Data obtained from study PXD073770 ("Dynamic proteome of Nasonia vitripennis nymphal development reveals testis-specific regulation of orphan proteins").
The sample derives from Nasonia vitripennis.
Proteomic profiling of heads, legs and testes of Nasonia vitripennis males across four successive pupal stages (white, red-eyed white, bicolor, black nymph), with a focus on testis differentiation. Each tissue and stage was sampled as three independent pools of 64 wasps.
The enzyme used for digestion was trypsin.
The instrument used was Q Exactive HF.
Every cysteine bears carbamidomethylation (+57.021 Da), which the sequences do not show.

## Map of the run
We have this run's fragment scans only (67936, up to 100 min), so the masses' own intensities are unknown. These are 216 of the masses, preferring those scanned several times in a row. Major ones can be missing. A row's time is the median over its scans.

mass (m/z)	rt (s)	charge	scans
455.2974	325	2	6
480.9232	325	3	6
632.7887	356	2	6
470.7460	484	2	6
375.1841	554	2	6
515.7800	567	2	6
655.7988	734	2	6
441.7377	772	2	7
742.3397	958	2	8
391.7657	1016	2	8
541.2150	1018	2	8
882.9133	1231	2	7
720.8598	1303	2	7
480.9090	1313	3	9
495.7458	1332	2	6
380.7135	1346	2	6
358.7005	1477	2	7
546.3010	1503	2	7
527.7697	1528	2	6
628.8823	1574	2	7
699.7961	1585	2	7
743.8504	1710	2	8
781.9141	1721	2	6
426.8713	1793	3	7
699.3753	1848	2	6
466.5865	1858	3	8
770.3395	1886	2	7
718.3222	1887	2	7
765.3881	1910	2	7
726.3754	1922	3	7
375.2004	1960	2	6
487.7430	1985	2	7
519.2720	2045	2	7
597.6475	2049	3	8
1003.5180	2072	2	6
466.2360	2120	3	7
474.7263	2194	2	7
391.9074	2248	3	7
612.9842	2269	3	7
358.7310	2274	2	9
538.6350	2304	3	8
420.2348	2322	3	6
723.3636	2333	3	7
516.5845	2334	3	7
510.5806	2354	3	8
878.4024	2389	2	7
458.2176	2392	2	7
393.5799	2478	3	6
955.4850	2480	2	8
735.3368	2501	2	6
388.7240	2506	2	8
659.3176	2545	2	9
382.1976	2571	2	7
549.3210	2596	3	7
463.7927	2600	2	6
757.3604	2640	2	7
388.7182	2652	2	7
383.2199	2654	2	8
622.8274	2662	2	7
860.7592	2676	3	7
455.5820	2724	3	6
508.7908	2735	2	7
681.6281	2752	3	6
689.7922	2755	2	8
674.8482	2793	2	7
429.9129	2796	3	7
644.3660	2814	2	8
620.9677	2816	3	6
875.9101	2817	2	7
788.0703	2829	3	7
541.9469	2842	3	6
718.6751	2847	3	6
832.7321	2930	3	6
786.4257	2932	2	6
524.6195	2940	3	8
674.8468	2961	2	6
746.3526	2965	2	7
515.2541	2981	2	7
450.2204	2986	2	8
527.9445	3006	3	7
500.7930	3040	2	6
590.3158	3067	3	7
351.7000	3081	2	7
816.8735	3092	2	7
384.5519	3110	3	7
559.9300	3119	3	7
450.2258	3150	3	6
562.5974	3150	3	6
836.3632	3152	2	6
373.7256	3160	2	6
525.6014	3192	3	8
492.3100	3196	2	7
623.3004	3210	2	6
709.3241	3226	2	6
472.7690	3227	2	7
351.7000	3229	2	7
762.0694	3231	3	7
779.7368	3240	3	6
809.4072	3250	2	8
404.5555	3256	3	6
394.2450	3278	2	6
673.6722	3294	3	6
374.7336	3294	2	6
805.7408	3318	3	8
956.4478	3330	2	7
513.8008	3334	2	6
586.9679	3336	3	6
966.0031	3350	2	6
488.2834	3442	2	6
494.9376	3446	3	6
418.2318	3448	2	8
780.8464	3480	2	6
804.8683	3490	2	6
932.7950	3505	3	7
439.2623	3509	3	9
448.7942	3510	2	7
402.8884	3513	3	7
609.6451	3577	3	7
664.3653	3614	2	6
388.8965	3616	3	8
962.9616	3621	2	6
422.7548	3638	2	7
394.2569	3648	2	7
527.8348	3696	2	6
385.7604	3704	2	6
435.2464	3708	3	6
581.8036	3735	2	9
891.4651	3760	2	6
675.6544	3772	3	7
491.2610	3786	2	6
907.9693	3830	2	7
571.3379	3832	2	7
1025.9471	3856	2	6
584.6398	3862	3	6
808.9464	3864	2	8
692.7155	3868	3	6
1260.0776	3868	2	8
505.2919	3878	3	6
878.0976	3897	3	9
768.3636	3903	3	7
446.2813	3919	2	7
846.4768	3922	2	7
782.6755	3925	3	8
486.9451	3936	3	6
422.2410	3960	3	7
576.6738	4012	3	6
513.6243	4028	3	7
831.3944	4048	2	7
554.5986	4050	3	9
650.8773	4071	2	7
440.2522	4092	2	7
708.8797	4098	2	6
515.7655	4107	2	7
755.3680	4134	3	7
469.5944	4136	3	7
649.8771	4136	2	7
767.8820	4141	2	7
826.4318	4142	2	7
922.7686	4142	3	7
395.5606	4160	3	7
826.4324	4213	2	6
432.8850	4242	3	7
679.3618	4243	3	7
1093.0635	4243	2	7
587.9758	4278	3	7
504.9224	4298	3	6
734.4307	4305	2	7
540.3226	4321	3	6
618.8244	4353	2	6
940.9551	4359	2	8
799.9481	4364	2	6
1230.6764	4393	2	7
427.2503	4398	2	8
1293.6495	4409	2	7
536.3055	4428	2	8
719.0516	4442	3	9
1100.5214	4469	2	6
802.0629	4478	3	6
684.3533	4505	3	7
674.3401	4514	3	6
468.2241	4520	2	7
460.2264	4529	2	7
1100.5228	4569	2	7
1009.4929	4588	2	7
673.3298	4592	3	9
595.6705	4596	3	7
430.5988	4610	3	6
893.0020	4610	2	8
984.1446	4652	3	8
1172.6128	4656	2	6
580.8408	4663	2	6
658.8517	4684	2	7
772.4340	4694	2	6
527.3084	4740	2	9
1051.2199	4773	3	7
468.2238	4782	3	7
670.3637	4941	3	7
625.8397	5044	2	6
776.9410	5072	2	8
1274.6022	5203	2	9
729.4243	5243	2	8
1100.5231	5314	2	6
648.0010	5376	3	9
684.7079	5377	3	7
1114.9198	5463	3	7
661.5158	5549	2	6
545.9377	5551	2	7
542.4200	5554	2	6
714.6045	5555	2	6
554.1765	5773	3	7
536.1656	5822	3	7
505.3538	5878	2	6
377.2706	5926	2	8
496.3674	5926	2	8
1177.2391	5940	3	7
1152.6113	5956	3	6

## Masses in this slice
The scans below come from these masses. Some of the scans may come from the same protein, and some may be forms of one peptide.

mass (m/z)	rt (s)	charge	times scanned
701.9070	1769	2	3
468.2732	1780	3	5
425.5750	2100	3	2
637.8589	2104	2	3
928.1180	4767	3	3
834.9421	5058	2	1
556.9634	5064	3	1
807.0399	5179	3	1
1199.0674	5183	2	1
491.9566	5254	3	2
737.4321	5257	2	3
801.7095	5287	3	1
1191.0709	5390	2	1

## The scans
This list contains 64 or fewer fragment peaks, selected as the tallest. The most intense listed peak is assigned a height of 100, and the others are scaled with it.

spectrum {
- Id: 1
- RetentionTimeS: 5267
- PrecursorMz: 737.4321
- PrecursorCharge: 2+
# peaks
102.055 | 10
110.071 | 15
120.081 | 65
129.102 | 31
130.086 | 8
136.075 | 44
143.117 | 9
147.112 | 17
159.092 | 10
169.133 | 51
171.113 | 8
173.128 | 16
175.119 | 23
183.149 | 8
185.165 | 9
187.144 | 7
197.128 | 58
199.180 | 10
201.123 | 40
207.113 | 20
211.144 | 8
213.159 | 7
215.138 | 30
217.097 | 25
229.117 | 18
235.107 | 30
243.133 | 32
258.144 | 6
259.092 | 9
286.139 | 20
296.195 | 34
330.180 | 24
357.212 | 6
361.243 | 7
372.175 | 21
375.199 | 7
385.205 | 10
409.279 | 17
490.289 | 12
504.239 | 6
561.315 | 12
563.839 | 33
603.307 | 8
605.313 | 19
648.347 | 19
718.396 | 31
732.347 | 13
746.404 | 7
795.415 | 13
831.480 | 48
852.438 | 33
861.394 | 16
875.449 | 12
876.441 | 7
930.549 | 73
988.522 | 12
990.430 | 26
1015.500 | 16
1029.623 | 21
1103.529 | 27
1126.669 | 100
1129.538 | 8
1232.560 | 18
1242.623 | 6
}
Peak labels: {"147.112": "y1 +K", "361.243": "y3 +TL", "490.289": "y4 +E", "605.313": "y5 +D", "718.396": "y6 +L", "831.480": "y7 +L", "930.549": "y8 +V", "1029.623": "y9 +V", "1126.669": "y10 +P", "563.839": "y10++", "235.107": "b2 +FS", "129.102": "y1-H2O", "130.086": "y1-NH3", "217.097": "b2-H2O", "330.180": "b3-H2O", "207.113": "a2", "296.195": "int PVV", "409.279": "int LPVV", "102.055": "E immonium", "120.081": "F immonium"}
Best hit: FSLPVVLLDETLK (near certain, 99%)
Source protein: Calcium-transporting ATPase (100113791, A0A7M7QQJ2)
Further peaks fit a co-eluting peptide: DIGVISAEDALNYGFSGVMVR [z=3] - y1 175.119, b2 229.117, b3 286.139, b4 385.205, y5 561.315, y6 648.347, y7 795.415, y8 852.438, y9 1015.500, y10 1129.538, y11 1242.623

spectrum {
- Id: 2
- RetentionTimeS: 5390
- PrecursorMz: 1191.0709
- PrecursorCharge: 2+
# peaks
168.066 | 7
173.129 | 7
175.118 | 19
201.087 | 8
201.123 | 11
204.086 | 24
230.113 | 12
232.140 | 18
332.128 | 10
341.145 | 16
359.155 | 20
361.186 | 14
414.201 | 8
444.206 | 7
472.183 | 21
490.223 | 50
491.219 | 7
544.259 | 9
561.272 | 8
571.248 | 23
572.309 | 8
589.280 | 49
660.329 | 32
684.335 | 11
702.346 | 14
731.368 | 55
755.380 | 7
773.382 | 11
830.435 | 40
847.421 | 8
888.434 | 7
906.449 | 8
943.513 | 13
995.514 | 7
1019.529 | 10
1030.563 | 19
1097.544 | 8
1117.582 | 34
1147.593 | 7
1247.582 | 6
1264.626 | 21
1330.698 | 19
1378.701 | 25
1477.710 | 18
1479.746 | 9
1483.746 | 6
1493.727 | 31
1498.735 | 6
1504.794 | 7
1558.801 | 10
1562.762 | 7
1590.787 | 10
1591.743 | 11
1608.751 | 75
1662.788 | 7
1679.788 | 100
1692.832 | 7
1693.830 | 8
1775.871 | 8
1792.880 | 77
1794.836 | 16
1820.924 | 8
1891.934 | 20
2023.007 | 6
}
Peak labels: {"175.118": "y1 +R", "232.140": "y2 +G", "361.186": "y3 +E", "490.223": "y4 +E", "660.329": "y6 +AV", "731.368": "y7 +A", "830.435": "y8 +V", "943.513": "y9 +I", "1030.563": "y10 +S", "1117.582": "y11 +S", "1378.701": "y13 +NF", "1493.727": "y14 +D", "1608.751": "y15 +D", "1679.788": "y16 +A", "1792.880": "y17 +L", "2023.007": "y19 +MV", "230.113": "b3 +SAA", "359.155": "b4 +E", "702.346": "b7 +MVL", "773.382": "b8 +A", "1891.934": "b19", "1591.743": "y15-NH3", "1662.788": "y16-NH3", "1775.871": "y17-NH3", "888.434": "y17-NH3++", "341.145": "b4-H2O", "472.183": "b5-H2O", "571.248": "b6-H2O", "684.335": "b7-H2O", "755.380": "b8-H2O", "173.129": "int SI-CO", "201.087": "int AE", "201.123": "int SI", "332.128": "int AEM"}
Best hit: SAAEMVLADDNFSSIVAAVEEGR (near certain, 99%)
Source protein: Calcium-transporting ATPase (100113791, A0A7M7QQJ2)

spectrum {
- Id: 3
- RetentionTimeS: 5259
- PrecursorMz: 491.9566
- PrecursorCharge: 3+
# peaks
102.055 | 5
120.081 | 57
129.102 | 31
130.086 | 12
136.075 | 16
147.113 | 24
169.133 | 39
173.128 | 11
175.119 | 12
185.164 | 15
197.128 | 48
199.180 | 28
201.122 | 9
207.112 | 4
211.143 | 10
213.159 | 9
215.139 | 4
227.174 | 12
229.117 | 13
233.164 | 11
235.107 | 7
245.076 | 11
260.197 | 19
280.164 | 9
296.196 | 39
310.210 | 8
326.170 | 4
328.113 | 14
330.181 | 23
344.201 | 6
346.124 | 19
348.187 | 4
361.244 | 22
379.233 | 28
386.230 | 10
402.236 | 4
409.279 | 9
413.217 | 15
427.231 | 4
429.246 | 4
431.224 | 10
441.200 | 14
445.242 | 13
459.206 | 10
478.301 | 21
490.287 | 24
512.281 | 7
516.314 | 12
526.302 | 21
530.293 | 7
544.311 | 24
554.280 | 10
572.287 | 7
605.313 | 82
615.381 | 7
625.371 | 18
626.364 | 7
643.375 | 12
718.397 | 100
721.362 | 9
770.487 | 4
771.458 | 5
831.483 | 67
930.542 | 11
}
The same neutral mass as scan 1, at another charge and at about the same time. The peaks in common include scan 1's b2, y1, y3, y4, y5, y6, y7 and y8.
Peak labels: {"147.113": "y1 +K", "260.197": "y2 +L", "361.244": "y3 +T", "490.287": "y4 +E", "605.313": "y5 +D", "718.397": "y6 +L", "831.483": "y7 +L", "930.542": "y8 +V", "235.107": "b2 +FS", "348.187": "b3 +L", "445.242": "b4 +P", "544.311": "b5 +V", "643.375": "b6 +V", "129.102": "y1-H2O", "130.086": "y1-NH3", "330.181": "b3-H2O", "427.231": "b4-H2O", "526.302": "b5-H2O", "625.371": "b6-H2O", "207.112": "a2", "516.314": "a5", "615.381": "a6", "169.133": "int PV-CO", "173.128": "int SL-CO", "185.164": "int VL-CO", "197.128": "int PV", "199.180": "int LL-CO", "201.122": "int SL", "211.143": "int LP", "213.159": "int VL", "215.139": "int TL", "227.174": "int LL", "229.117": "int LD", "245.076": "int DE", "296.196": "int PVV", "310.210": "int LPV", "328.113": "int DET-H2O", "346.124": "int DET", "409.279": "int LPVV", "459.206": "int LDET", "102.055": "E immonium", "120.081": "F immonium"}
Best hit: FSLPVVLLDETLK (near certain, 99%)
Source protein: Calcium-transporting ATPase (100113791, A0A7M7QQJ2)

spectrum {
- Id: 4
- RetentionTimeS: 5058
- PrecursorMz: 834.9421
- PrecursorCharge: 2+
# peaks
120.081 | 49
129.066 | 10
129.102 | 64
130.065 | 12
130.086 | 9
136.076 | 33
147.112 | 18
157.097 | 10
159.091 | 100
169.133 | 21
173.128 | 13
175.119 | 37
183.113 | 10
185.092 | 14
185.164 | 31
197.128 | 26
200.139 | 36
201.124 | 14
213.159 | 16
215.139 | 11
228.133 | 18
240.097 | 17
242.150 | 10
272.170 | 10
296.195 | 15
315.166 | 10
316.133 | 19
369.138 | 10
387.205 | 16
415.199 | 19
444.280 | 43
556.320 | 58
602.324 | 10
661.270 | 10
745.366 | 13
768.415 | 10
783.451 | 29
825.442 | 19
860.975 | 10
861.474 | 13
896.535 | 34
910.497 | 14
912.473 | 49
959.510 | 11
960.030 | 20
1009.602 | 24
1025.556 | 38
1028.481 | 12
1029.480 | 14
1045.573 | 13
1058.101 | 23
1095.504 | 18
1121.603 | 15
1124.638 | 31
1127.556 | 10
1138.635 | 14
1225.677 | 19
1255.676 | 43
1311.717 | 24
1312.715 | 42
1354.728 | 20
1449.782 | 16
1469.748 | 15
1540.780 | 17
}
Peak labels: {"175.119": "y1 +R", "768.415": "y5", "825.442": "y6 +G", "912.473": "y7 +S", "1025.556": "y8 +I", "1138.635": "y9 +L", "1225.677": "y10 +S", "1354.728": "y11 +E", "1469.748": "y12 +D", "1540.780": "y13 +A", "200.139": "b2 +KA", "315.166": "b3 +D", "1121.603": "y9-NH3", "183.113": "b2-NH3", "120.081": "F immonium", "159.091": "W immonium"}
Best hit: KADESLISGWLFFR (near certain, 99%)
Source protein: Calcium-transporting ATPase (100113791, A0A7M7QQJ2)

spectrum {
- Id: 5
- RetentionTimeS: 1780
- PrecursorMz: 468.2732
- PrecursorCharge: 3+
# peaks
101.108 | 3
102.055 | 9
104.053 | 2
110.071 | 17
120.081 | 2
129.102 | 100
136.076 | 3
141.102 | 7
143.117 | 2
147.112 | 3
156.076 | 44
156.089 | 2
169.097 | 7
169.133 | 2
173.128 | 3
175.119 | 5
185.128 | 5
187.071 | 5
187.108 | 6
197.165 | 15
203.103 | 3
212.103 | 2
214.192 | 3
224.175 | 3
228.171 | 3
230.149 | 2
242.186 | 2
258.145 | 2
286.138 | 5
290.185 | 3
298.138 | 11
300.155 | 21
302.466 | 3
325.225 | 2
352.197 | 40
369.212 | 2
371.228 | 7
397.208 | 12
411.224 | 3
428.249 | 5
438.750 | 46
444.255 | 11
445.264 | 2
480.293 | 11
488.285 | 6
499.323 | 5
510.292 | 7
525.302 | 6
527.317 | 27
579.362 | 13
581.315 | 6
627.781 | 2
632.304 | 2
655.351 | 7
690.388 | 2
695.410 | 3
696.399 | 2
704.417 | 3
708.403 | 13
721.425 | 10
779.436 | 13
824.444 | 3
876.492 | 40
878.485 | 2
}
Peak labels: {"156.076": "y1 +H", "352.197": "y3 +PV", "480.293": "y4 +K", "579.362": "y5 +V", "290.185": "y5++", "708.403": "y6 +E", "779.436": "y7 +A", "876.492": "y8 +P", "438.750": "y8++", "488.285": "y9++ +V", "581.315": "y11++ +AD", "242.186": "b2 +KI", "428.249": "b4 +AD", "527.317": "b5 +V", "695.410": "b7 +PA", "824.444": "b8 +E", "690.388": "y6-H2O", "224.175": "b2-H2O", "411.224": "b4-NH3", "510.292": "b5-NH3", "101.108": "a1", "214.192": "a2", "499.323": "a5", "141.102": "int PA-CO", "169.097": "int PA", "185.128": "int IA", "187.071": "int AD", "228.171": "int VK", "286.138": "int ADV", "298.138": "int PAE", "300.155": "int IAD", "325.225": "int VKP", "397.208": "int VPAE", "525.302": "int PAEVK", "102.055": "E immonium", "110.071": "H immonium"}
Best hit: KIADVPAEVKPVH (near certain, 99%)
Source protein: Calcium-transporting ATPase (100113791, A0A7M7QQJ2)

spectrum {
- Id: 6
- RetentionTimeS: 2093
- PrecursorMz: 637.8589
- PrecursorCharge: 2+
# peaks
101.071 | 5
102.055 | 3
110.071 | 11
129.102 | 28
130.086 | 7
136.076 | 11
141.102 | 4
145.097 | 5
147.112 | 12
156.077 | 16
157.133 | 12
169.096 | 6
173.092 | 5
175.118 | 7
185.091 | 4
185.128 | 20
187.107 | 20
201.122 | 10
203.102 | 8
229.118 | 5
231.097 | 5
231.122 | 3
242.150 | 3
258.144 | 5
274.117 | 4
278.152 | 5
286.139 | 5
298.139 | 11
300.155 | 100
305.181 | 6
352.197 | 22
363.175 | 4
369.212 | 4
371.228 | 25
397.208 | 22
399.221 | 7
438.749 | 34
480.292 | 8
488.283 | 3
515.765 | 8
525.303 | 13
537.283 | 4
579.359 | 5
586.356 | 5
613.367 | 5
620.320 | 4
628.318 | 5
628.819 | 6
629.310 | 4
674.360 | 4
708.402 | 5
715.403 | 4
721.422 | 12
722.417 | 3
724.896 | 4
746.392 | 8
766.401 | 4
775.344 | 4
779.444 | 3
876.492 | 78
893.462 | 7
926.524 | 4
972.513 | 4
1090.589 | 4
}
Against scan 5, the neutral mass is about 128.09 Da lighter. Shared peaks include scan 5's y3, y4, y5, y6, y7, y8, y8++ and y9++. Shifted by that mass: scan 5's b4 to 300.155 (b3 here), b5 to 399.221 (b4 here).
Peak labels: {"156.077": "y1 +H", "352.197": "y3 +PV", "480.292": "y4 +K", "579.359": "y5 +V", "708.402": "y6 +E", "779.444": "y7 +A", "876.492": "y8 +P", "438.749": "y8++", "488.283": "y9++ +V", "1090.589": "y10 +D", "185.128": "b2 +IA", "300.155": "b3 +D", "399.221": "b4 +V", "537.283": "y10-NH3++", "157.133": "a2", "371.228": "a4", "141.102": "int PA-CO", "169.096": "int PA", "201.122": "int EV-CO", "229.118": "int EV", "286.139": "int ADV", "298.139": "int PAE", "397.208": "int VPAE", "525.303": "int PAEVK", "102.055": "E immonium", "110.071": "H immonium"}
Best hit: IADVPAEVKPVH (near certain, 99%)
Source protein: Calcium-transporting ATPase (100113791, A0A7M7QQJ2)

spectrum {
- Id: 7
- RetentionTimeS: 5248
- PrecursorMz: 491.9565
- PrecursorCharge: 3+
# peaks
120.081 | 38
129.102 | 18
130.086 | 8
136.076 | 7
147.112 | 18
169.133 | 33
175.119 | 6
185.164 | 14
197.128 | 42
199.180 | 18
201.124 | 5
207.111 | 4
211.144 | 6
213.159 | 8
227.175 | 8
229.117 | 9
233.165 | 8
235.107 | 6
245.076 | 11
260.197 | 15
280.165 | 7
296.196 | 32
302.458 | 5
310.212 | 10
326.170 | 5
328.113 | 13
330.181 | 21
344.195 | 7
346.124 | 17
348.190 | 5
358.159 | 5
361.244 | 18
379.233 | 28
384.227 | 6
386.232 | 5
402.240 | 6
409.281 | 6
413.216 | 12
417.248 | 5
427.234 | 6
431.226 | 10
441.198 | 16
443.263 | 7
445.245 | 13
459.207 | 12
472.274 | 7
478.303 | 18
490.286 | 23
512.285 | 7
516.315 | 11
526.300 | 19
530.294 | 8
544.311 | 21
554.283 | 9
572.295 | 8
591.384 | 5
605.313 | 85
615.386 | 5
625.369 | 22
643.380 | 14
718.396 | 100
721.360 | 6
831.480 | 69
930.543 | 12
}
Same precursor as scan 3 and at about the same time. The peaks in common include that scan's y1, y2, y3, y4, y5, y6, y7 and y8.
Peak labels: {"147.112": "y1 +K", "260.197": "y2 +L", "361.244": "y3 +T", "490.286": "y4 +E", "605.313": "y5 +D", "718.396": "y6 +L", "831.480": "y7 +L", "930.543": "y8 +V", "235.107": "b2 +FS", "348.190": "b3 +L", "445.245": "b4 +P", "544.311": "b5 +V", "643.380": "b6 +V", "129.102": "y1-H2O", "130.086": "y1-NH3", "472.274": "y4-H2O", "330.181": "b3-H2O", "427.234": "b4-H2O", "526.300": "b5-H2O", "625.369": "b6-H2O", "207.111": "a2", "417.248": "a4", "516.315": "a5", "615.386": "a6", "169.133": "int PV-CO", "185.164": "int VL-CO", "197.128": "int PV", "199.180": "int LL-CO", "201.124": "int SL", "211.144": "int LP", "213.159": "int VL", "227.175": "int LL", "229.117": "int LD", "245.076": "int DE", "296.196": "int PVV", "310.212": "int LPV", "328.113": "int DET-H2O", "346.124": "int DET", "358.159": "int LDE", "409.281": "int LPVV", "459.207": "int LDET", "120.081": "F immonium"}
Best hit: FSLPVVLLDETLK (near certain, 99%)
Source protein: Calcium-transporting ATPase (100113791, A0A7M7QQJ2)

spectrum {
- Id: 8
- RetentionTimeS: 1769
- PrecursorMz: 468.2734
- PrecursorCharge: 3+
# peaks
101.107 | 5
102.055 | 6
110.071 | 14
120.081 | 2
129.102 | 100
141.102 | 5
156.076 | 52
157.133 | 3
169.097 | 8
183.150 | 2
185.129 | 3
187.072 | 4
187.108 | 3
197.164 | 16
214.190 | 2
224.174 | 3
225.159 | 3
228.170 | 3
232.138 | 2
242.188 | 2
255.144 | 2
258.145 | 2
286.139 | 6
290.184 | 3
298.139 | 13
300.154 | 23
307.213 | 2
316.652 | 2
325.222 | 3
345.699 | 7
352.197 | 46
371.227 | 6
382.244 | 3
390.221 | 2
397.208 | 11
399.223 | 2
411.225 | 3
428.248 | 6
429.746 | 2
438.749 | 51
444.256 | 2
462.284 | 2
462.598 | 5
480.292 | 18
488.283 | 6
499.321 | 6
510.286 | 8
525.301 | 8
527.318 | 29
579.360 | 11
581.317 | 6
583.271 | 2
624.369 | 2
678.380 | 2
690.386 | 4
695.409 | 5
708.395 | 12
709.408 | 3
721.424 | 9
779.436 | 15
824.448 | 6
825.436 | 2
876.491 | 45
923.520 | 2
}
Same precursor as scan 5 and at about the same time. Shared peaks include scan 5's y5, y5++, y6, y7, y8, y8++, y9++ and y11++.
Peak labels: {"156.076": "y1 +H", "255.144": "y2 +V", "352.197": "y3 +P", "480.292": "y4 +K", "579.360": "y5 +V", "290.184": "y5++", "708.395": "y6 +E", "779.436": "y7 +A", "390.221": "y7++", "876.491": "y8 +P", "438.749": "y8++", "488.283": "y9++ +V", "581.317": "y11++ +AD", "242.188": "b2 +KI", "428.248": "b4 +AD", "527.318": "b5 +V", "624.369": "b6 +P", "695.409": "b7 +A", "824.448": "b8 +E", "923.520": "b9 +V", "462.284": "y4-H2O", "232.138": "y4-NH3++", "690.386": "y6-H2O", "345.699": "y6-H2O++", "429.746": "y8-H2O++", "224.174": "b2-H2O", "225.159": "b2-NH3", "411.225": "b4-NH3", "510.286": "b5-NH3", "678.380": "b7-NH3", "101.107": "a1", "214.190": "a2", "499.321": "a5", "462.598": "prec-NH3+++", "141.102": "int PA-CO", "157.133": "int IA-CO", "169.097": "int PA", "185.129": "int IA", "187.072": "int AD", "228.170": "int VK", "286.139": "int ADV", "298.139": "int PAE", "300.154": "int IAD", "325.222": "int VKP", "397.208": "int VPAE", "399.223": "int IADV", "525.301": "int PAEVK", "102.055": "E immonium", "110.071": "H immonium"}
Best hit: KIADVPAEVKPVH (near certain, 99%)
Source protein: Calcium-transporting ATPase (100113791, A0A7M7QQJ2)

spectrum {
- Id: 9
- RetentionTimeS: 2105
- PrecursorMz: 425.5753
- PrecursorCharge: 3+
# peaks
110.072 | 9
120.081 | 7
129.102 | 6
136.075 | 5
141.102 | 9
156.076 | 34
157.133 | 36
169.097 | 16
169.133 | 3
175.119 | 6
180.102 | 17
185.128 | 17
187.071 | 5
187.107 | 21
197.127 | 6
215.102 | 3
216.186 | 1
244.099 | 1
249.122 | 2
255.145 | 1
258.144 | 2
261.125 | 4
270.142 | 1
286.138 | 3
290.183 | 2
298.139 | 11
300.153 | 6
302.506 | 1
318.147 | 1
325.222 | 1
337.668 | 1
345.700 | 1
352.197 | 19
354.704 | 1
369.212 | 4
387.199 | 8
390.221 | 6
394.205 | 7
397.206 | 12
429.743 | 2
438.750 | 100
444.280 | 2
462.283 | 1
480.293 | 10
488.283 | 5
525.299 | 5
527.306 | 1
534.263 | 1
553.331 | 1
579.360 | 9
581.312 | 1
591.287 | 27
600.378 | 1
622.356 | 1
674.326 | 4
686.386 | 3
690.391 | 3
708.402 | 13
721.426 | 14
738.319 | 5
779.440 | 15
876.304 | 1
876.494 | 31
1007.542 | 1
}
The same neutral mass as scan 6, at another charge and at about the same time. Shared peaks include that scan's y3, y4, y5, y6, y7, y8, y8++ and y9++.
Peak labels: {"156.076": "y1 +H", "255.145": "y2 +V", "352.197": "y3 +P", "480.293": "y4 +K", "579.360": "y5 +V", "290.183": "y5++", "708.402": "y6 +E", "354.704": "y6++", "779.440": "y7 +A", "390.221": "y7++", "876.494": "y8 +P", "438.750": "y8++", "488.283": "y9++ +V", "581.312": "y11++ +AD", "185.128": "b2 +IA", "300.153": "b3 +D", "462.283": "y4-H2O", "690.391": "y6-H2O", "345.700": "y6-H2O++", "429.743": "y8-H2O++", "157.133": "a2", "141.102": "int PA-CO", "169.097": "int PA", "169.133": "int VP-CO", "187.071": "int AD", "187.107": "int DV-CO", "197.127": "int VP", "215.102": "int DV", "286.138": "int ADV", "298.139": "int PAE", "325.222": "int VKP", "397.206": "int VPAE", "525.299": "int PAEVK", "622.356": "int PAEVKP", "110.072": "H immonium"}
Best hit: IADVPAEVKPVH (near certain, 99%)
Source protein: Calcium-transporting ATPase (100113791, A0A7M7QQJ2)
Further peaks fit a co-eluting peptide: LM[Oxidation]GFPDR [z=2] - y1 175.119, b2 261.125, b3 318.147, y3 387.199, y4 534.263, y5 591.287, y6 738.319

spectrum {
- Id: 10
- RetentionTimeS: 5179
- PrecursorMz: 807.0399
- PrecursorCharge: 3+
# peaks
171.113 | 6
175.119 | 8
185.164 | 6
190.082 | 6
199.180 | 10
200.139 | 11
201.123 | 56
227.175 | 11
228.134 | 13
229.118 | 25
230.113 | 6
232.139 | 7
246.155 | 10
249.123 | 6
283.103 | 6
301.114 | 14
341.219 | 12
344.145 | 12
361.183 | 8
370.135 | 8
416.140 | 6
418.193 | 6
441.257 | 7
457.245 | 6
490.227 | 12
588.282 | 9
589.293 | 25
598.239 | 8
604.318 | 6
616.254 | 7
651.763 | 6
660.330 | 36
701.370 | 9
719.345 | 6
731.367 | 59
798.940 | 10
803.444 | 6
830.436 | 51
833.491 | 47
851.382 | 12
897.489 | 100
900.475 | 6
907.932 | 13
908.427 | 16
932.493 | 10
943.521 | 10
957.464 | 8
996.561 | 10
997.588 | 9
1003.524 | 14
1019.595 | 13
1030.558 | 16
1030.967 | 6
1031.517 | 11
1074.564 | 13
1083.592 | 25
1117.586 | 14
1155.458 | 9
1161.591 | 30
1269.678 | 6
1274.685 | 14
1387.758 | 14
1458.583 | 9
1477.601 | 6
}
Against scan 2, this peptide measures about 37.97 Da heavier. Shared peaks include scan 2's y3, y4, y6, y7, y8, y9, y10 and y11.
Peak labels: {"175.119": "y1 +R", "232.139": "y2 +G", "361.183": "y3 +E", "490.227": "y4 +E", "589.293": "y5 +V", "660.330": "y6 +A", "731.367": "y7 +A", "830.436": "y8 +V", "943.521": "y9 +I", "1030.558": "y10 +S", "1117.586": "y11 +S", "851.382": "y16++", "907.932": "y17++ +L", "957.464": "y18++ +V", "230.113": "b3 +SAA", "1155.458": "b11", "1458.583": "b14-H2O", "341.219": "int VAAV", "908.427": "y17++ M+1"}
Best hit: SAAEM[Oxidation]VLADDNFSSIVAAVEEGR + a sodium ion in place of a proton (+21.982 Da) (site open) (very likely, 90%)
Source protein: Calcium-transporting ATPase (100113791, A0A7M7QQJ2)

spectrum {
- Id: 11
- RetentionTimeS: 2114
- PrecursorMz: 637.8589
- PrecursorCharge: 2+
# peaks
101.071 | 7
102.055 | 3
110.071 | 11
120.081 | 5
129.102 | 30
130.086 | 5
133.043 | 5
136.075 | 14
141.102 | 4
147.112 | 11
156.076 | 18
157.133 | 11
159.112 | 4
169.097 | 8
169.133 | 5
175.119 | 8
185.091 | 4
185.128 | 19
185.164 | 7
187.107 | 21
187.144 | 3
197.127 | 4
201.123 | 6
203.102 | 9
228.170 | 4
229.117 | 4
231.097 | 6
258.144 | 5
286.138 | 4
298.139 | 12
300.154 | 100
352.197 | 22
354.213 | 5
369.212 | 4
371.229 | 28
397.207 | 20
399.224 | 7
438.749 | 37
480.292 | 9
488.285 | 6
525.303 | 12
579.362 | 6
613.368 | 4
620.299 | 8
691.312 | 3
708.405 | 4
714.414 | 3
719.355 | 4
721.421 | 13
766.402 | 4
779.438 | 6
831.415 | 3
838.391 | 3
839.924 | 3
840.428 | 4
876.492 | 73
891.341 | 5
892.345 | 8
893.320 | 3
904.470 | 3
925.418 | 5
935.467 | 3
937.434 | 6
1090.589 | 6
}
Same precursor as scan 6 and at about the same time. The peaks in common include scan 6's y4, y5, y6, y7, y8, y8++, y9++ and y10.
Peak labels: {"156.076": "y1 +H", "352.197": "y3 +PV", "480.292": "y4 +K", "579.362": "y5 +V", "708.405": "y6 +E", "779.438": "y7 +A", "876.492": "y8 +P", "438.749": "y8++", "488.285": "y9++ +V", "1090.589": "y10 +D", "185.128": "b2 +IA", "300.154": "b3 +D", "399.224": "b4 +V", "157.133": "a2", "371.229": "a4", "141.102": "int PA-CO", "169.097": "int PA", "169.133": "int VP-CO", "197.127": "int VP", "201.123": "int EV-CO", "228.170": "int VK", "229.117": "int EV", "286.138": "int ADV", "298.139": "int PAE", "397.207": "int VPAE", "525.303": "int PAEVK", "102.055": "E immonium", "110.071": "H immonium"}
Best hit: IADVPAEVKPVH (near certain, 99%)
Source protein: Calcium-transporting ATPase (100113791, A0A7M7QQJ2)

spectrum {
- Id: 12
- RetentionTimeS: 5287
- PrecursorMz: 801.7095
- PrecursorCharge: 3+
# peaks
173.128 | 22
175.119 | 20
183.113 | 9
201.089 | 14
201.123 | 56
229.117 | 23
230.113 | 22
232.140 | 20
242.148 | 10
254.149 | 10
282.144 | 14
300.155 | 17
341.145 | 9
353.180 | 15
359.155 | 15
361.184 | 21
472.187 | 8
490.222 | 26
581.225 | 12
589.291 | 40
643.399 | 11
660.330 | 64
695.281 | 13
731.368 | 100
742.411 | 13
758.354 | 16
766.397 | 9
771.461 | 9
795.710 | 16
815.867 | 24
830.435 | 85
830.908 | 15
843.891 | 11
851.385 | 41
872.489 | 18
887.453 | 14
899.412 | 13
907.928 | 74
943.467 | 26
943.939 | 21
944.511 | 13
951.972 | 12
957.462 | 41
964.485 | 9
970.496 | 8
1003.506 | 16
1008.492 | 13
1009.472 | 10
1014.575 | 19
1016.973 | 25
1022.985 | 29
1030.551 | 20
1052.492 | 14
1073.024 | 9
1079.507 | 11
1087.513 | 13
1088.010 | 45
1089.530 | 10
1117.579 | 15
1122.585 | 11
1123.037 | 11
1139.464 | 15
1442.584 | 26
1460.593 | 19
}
Compared with scan 10, the neutral mass is about 15.99 Da lighter. Shared peaks include scan 10's y6, y7, y8, y10, y11, y16++, y17++ and y18++. Shifted by that mass: scan 10's b11 to 1139.464.
Peak labels: {"175.119": "y1 +R", "232.140": "y2 +G", "361.184": "y3 +E", "490.222": "y4 +E", "589.291": "y5 +V", "660.330": "y6 +A", "731.368": "y7 +A", "830.435": "y8 +V", "1030.551": "y10 +SI", "1117.579": "y11 +S", "758.354": "y14++ +D[Cation:Na]NF", "815.867": "y15++ +D", "851.385": "y16++ +A", "907.928": "y17++ +L", "957.462": "y18++ +V", "1022.985": "y19++ +M", "1087.513": "y20++ +E", "230.113": "b3 +SAA", "359.155": "b4 +E", "1139.464": "b11", "1460.593": "b14 +FSS", "899.412": "y17-NH3++", "341.145": "b4-H2O", "472.187": "b5-H2O", "1442.584": "b14-H2O", "795.710": "prec-H2O+++", "173.128": "int SI-CO", "183.113": "int SI-H2O", "201.123": "int SI", "229.117": "int VE", "242.148": "int VAA", "300.155": "int LAD"}
Best hit: SAAEMVLADDNFSSIVAAVEEGR + a sodium ion in place of a proton (+21.982 Da) (site open) (very likely, 90%)
Source protein: Calcium-transporting ATPase (100113791, A0A7M7QQJ2)

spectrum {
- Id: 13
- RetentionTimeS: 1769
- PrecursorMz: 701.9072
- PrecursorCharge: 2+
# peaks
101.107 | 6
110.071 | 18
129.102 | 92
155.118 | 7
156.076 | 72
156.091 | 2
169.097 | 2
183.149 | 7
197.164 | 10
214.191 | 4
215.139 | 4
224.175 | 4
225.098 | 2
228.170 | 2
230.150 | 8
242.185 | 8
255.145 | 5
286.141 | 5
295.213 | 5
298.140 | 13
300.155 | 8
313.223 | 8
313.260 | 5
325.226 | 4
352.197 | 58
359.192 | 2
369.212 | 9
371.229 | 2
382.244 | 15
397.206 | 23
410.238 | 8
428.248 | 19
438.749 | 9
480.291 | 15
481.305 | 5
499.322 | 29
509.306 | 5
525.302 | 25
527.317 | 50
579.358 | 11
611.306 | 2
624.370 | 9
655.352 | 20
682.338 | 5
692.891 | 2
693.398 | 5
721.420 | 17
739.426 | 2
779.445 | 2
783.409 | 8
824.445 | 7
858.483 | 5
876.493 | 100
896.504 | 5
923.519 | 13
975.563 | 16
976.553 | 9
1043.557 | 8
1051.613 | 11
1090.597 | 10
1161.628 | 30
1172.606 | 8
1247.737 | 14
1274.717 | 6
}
Same neutral mass as scan 8, at another charge and at about the same time. Shared peaks include that scan's y1, y2, y3, y4, y5, y7, y8 and y8++.
Peak labels: {"156.076": "y1 +H", "255.145": "y2 +V", "352.197": "y3 +P", "480.291": "y4 +K", "579.358": "y5 +V", "779.445": "y7 +AE", "876.493": "y8 +P", "438.749": "y8++", "975.563": "y9 +V", "1090.597": "y10 +D", "1161.628": "y11 +A", "1274.717": "y12 +I", "242.185": "b2 +KI", "313.223": "b3 +A", "428.248": "b4 +D", "527.317": "b5 +V", "624.370": "b6 +P", "824.445": "b8 +AE", "923.519": "b9 +V", "1051.613": "b10 +K", "1247.737": "b12 +PV", "858.483": "y8-H2O", "224.175": "b2-H2O", "295.213": "b3-H2O", "410.238": "b4-H2O", "509.306": "b5-H2O", "101.107": "a1", "214.191": "a2", "499.322": "a5", "692.891": "prec-H2O++", "693.398": "prec-NH3++", "169.097": "int PA", "228.170": "int VK", "286.141": "int ADV", "298.140": "int PAE", "300.155": "int IAD", "325.226": "int VKP", "397.206": "int VPAE", "525.302": "int PAEVK", "110.071": "H immonium"}
Best hit: KIADVPAEVKPVH (near certain, 99%)
Source protein: Calcium-transporting ATPase (100113791, A0A7M7QQJ2)

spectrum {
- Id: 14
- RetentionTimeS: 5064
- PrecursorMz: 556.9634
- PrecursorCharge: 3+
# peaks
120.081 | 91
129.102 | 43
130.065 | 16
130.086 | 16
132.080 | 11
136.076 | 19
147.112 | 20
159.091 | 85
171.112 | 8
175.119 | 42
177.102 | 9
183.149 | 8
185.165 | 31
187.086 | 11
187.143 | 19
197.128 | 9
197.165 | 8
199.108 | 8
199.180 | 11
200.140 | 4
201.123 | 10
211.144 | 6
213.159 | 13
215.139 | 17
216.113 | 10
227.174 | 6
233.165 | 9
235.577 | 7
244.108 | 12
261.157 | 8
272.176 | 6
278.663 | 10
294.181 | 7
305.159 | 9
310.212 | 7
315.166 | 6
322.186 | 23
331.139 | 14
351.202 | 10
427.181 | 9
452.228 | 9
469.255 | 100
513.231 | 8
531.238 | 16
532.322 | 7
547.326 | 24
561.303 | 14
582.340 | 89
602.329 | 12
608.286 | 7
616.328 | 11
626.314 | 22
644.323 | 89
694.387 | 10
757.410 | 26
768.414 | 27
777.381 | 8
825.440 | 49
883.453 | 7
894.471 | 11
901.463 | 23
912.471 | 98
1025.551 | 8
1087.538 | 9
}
The same neutral mass as scan 4, at another charge and at about the same time. The peaks in common include scan 4's b2, b3, y1, y5, y6, y7 and y8.
Peak labels: {"175.119": "y1 +R", "322.186": "y2 +F", "469.255": "y3 +F", "582.340": "y4 +L", "768.414": "y5 +W", "825.440": "y6 +G", "912.471": "y7 +S", "1025.551": "y8 +I", "200.140": "b2 +KA", "315.166": "b3 +D", "531.238": "b5 +ES", "644.323": "b6 +L", "757.410": "b7 +I", "901.463": "b9 +SG", "1087.538": "b10 +W", "305.159": "y2-NH3", "452.228": "y3-NH3", "894.471": "y7-H2O", "561.303": "y9-NH3++", "427.181": "b4-NH3", "513.231": "b5-H2O", "626.314": "b6-H2O", "883.453": "b9-H2O", "616.328": "a6", "199.180": "int LI-CO", "201.123": "int SL", "216.113": "int GW-CO", "227.174": "int LI", "233.165": "int LF-CO", "244.108": "int GW", "261.157": "int LF", "331.139": "int SGW", "120.081": "F immonium", "159.091": "W immonium"}
Best hit: KADESLISGWLFFR (near certain, 99%)
Source protein: Calcium-transporting ATPase (100113791, A0A7M7QQJ2)

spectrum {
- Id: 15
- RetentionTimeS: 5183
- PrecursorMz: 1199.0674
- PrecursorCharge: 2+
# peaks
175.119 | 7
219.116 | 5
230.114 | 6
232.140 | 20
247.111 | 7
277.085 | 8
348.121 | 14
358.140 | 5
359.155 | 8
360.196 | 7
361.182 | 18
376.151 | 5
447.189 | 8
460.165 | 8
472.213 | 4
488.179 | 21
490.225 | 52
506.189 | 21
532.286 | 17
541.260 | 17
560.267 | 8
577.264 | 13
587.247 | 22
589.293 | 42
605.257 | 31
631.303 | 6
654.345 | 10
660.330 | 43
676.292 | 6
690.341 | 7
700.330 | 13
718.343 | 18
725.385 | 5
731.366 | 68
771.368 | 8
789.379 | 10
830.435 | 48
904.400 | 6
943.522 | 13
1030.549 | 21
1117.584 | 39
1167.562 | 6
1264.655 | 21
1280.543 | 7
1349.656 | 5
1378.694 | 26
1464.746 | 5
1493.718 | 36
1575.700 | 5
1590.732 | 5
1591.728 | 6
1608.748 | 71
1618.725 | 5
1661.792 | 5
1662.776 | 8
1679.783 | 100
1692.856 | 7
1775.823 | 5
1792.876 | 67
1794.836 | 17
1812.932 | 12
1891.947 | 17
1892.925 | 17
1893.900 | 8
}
Compared with scan 2, this peptide measures about 15.99 Da heavier. Shared peaks include that scan's y9, y10, y11, y13, y14, y15, y16 and y17. Shifted by that mass: that scan's b7 to 718.343, b8 to 789.379.
Peak labels: {"175.119": "y1 +R", "232.140": "y2 +G", "361.182": "y3 +E", "490.225": "y4 +E", "589.293": "y5 +V", "660.330": "y6 +A", "731.366": "y7 +A", "830.435": "y8 +V", "943.522": "y9 +I", "1030.549": "y10 +S", "1117.584": "y11 +S", "1264.655": "y12 +F", "1378.694": "y13 +N", "1493.718": "y14 +D", "1608.748": "y15 +D", "1679.783": "y16 +A", "1792.876": "y17 +L", "1891.947": "y18 +V", "230.114": "b3 +SAA", "359.155": "b4 +E", "506.189": "b5 +M[Oxidation]", "605.257": "b6 +V", "718.343": "b7 +L", "789.379": "b8 +A", "904.400": "b9 +D", "1280.543": "b12 +DNF", "472.213": "y4-H2O", "1590.732": "y15-H2O", "1591.728": "y15-NH3", "488.179": "b5-H2O", "541.260": "b6-CH4SO", "587.247": "b6-H2O", "654.345": "b7-CH4SO", "700.330": "b7-H2O", "725.385": "b8-CH4SO", "771.368": "b8-H2O", "577.264": "a6", "219.116": "int M[Oxidation]V-CO", "247.111": "int M[Oxidation]V", "277.085": "int EM[Oxidation]", "348.121": "int AEM[Oxidation]", "358.140": "int EM[Oxidation]V-H2O", "360.196": "int M[Oxidation]VL", "376.151": "int EM[Oxidation]V", "447.189": "int AEM[Oxidation]V"}
Best hit: SAAEM[Oxidation]VLADDNFSSIVAAVEEGR (near certain, 99%)
Source protein: Calcium-transporting ATPase (100113791, A0A7M7QQJ2)

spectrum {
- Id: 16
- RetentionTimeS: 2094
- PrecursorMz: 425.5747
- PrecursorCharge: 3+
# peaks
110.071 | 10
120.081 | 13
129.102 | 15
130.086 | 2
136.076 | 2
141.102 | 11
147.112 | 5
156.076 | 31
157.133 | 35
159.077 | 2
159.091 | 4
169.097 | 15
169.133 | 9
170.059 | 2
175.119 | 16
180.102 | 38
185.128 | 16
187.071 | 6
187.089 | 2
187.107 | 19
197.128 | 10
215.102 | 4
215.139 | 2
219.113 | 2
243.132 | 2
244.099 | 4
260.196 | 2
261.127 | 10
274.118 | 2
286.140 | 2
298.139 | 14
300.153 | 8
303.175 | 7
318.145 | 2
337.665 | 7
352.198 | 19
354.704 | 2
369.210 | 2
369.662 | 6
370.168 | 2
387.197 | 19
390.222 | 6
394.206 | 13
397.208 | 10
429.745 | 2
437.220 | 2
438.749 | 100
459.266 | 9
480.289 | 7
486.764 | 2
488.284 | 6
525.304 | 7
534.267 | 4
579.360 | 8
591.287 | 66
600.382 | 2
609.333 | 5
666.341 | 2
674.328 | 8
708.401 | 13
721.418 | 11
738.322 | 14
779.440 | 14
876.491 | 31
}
Same neutral mass as scan 6, at another charge and at about the same time. The peaks in common include scan 6's y3, y4, y5, y6, y7, y8, y8++ and y9++.
Peak labels: {"156.076": "y1 +H", "352.198": "y3 +PV", "480.289": "y4 +K", "579.360": "y5 +V", "708.401": "y6 +E", "354.704": "y6++", "779.440": "y7 +A", "390.222": "y7++", "876.491": "y8 +P", "438.749": "y8++", "488.284": "y9++ +V", "185.128": "b2 +IA", "300.153": "b3 +D", "429.745": "y8-H2O++", "157.133": "a2", "141.102": "int PA-CO", "159.077": "int AD-CO", "169.097": "int PA", "169.133": "int VP-CO", "187.071": "int AD", "187.107": "int DV-CO", "197.128": "int VP", "215.102": "int DV", "286.140": "int ADV", "298.139": "int PAE", "397.208": "int VPAE", "525.304": "int PAEVK", "110.071": "H immonium"}
Best hit: IADVPAEVKPVH (near certain, 99%)
Source protein: Calcium-transporting ATPase (100113791, A0A7M7QQJ2)
Further peaks fit a co-eluting peptide: LM[Oxidation]GFPDR [z=2] - y1 175.119, b2 261.127, b3 318.145, y3 387.197, y4 534.267, y5 591.287, y6 738.322

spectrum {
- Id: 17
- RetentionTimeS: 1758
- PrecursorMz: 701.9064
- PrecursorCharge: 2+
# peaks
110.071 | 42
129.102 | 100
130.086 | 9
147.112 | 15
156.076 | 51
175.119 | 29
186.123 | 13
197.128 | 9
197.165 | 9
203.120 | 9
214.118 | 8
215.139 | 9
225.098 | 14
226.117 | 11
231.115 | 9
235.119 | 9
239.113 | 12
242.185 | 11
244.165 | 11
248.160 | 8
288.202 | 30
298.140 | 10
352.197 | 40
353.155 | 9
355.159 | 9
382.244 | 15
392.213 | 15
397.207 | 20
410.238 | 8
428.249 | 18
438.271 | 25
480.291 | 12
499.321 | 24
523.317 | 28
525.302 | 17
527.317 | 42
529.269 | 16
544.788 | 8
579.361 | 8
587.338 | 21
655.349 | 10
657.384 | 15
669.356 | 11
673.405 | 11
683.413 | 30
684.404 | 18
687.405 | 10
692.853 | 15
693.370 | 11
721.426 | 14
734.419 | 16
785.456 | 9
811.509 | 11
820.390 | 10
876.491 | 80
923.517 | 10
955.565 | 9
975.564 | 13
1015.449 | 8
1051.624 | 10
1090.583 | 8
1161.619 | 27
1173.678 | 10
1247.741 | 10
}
The same neutral mass as scan 8, at another charge and at about the same time. Recurring here: scan 8's b4, b5, b9, y1, y3, y4, y5 and y8.
Peak labels: {"156.076": "y1 +H", "352.197": "y3 +PV", "480.291": "y4 +K", "579.361": "y5 +V", "876.491": "y8 +PAE", "975.564": "y9 +V", "1090.583": "y10 +D", "1161.619": "y11 +A", "242.185": "b2 +KI", "428.249": "b4 +AD", "527.317": "b5 +V", "923.517": "b9", "1051.624": "b10 +K", "1247.741": "b12 +PV", "410.238": "b4-H2O", "499.321": "a5", "298.140": "int PAE", "397.207": "int VPAE", "525.302": "int PAEVK", "110.071": "H immonium"}
Best hit: KIADVPAEVKPVH (near certain, 99%)
Source protein: Calcium-transporting ATPase (100113791, A0A7M7QQJ2)

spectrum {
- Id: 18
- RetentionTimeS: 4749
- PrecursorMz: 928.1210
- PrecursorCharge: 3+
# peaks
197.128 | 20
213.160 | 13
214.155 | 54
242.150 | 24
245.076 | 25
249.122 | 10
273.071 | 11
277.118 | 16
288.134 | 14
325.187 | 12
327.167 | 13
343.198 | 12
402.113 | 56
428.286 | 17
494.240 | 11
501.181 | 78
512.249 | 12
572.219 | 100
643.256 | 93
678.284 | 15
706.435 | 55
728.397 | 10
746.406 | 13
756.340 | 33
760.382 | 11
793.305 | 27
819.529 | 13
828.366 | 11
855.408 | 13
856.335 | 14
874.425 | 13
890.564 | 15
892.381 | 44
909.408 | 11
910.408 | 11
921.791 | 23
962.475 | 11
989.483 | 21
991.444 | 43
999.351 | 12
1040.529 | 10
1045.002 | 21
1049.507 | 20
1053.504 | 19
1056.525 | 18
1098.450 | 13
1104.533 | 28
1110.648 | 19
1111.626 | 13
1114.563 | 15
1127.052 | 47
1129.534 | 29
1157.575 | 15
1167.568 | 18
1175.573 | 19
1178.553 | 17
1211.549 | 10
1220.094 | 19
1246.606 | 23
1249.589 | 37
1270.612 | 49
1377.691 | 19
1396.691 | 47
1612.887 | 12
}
Peak labels: {"746.406": "y7", "962.475": "y9 +SE", "1049.507": "y10 +S", "1178.553": "y11 +E", "1249.589": "y12 +A", "1377.691": "y13 +K", "760.382": "y15++ +AA", "989.483": "y19++", "1053.504": "y20++ +Q", "1127.052": "y21++ +F", "1220.094": "y22++ +W", "1270.612": "y23++ +T", "242.150": "b2 +QI", "343.198": "b3 +T", "728.397": "y7-H2O", "1045.002": "y20-NH3++", "325.187": "b3-H2O", "512.249": "b4-NH3", "214.155": "a2", "921.791": "prec-H2O+++"}
Best hit: QITWFQTELDAAKAESSETNAALEK isolated at M+1 (very likely, 90%)
Source protein: Kinectin (A0A7M7LV56)

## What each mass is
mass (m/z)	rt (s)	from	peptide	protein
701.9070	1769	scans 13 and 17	KIADVPAEVKPVH	Calcium-transporting ATPase (A0A7M7QQJ2)
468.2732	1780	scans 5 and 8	KIADVPAEVKPVH	Calcium-transporting ATPase (A0A7M7QQJ2)
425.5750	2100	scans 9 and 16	IADVPAEVKPVH	Calcium-transporting ATPase (A0A7M7QQJ2)
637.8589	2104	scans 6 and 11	IADVPAEVKPVH	Calcium-transporting ATPase (A0A7M7QQJ2)
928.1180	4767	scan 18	QITWFQTELDAAKAESSETNAALEK isolated at M+1	Kinectin (A0A7M7LV56)
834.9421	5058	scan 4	KADESLISGWLFFR	Calcium-transporting ATPase (A0A7M7QQJ2)
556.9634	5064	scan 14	KADESLISGWLFFR	Calcium-transporting ATPase (A0A7M7QQJ2)
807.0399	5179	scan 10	SAAEM[Oxidation]VLADDNFSSIVAAVEEGR, carrying a sodium ion in place of a proton (+21.982 Da) at an undetermined site	Calcium-transporting ATPase (A0A7M7QQJ2)
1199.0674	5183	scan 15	SAAEM[Oxidation]VLADDNFSSIVAAVEEGR	Calcium-transporting ATPase (A0A7M7QQJ2)
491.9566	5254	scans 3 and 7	FSLPVVLLDETLK	Calcium-transporting ATPase (A0A7M7QQJ2)
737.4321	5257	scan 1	FSLPVVLLDETLK	Calcium-transporting ATPase (A0A7M7QQJ2)
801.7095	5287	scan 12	SAAEMVLADDNFSSIVAAVEEGR with a sodium ion in place of a proton (+21.982 Da); the site is not settled	Calcium-transporting ATPase (A0A7M7QQJ2)
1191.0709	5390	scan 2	SAAEMVLADDNFSSIVAAVEEGR	Calcium-transporting ATPase (A0A7M7QQJ2)

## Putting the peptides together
- Scans 1, 2, 3, 4, 5, 6, 7, 8, 9, 10, 11, 12, 13, 14, 15, 16 and 17: 5 peptides of Calcium-transporting ATPase (100113791, A0A7M7QQJ2). These scans cover residues 729-751, 823-836, 973-985 and 990-1002 of its 1002 residues.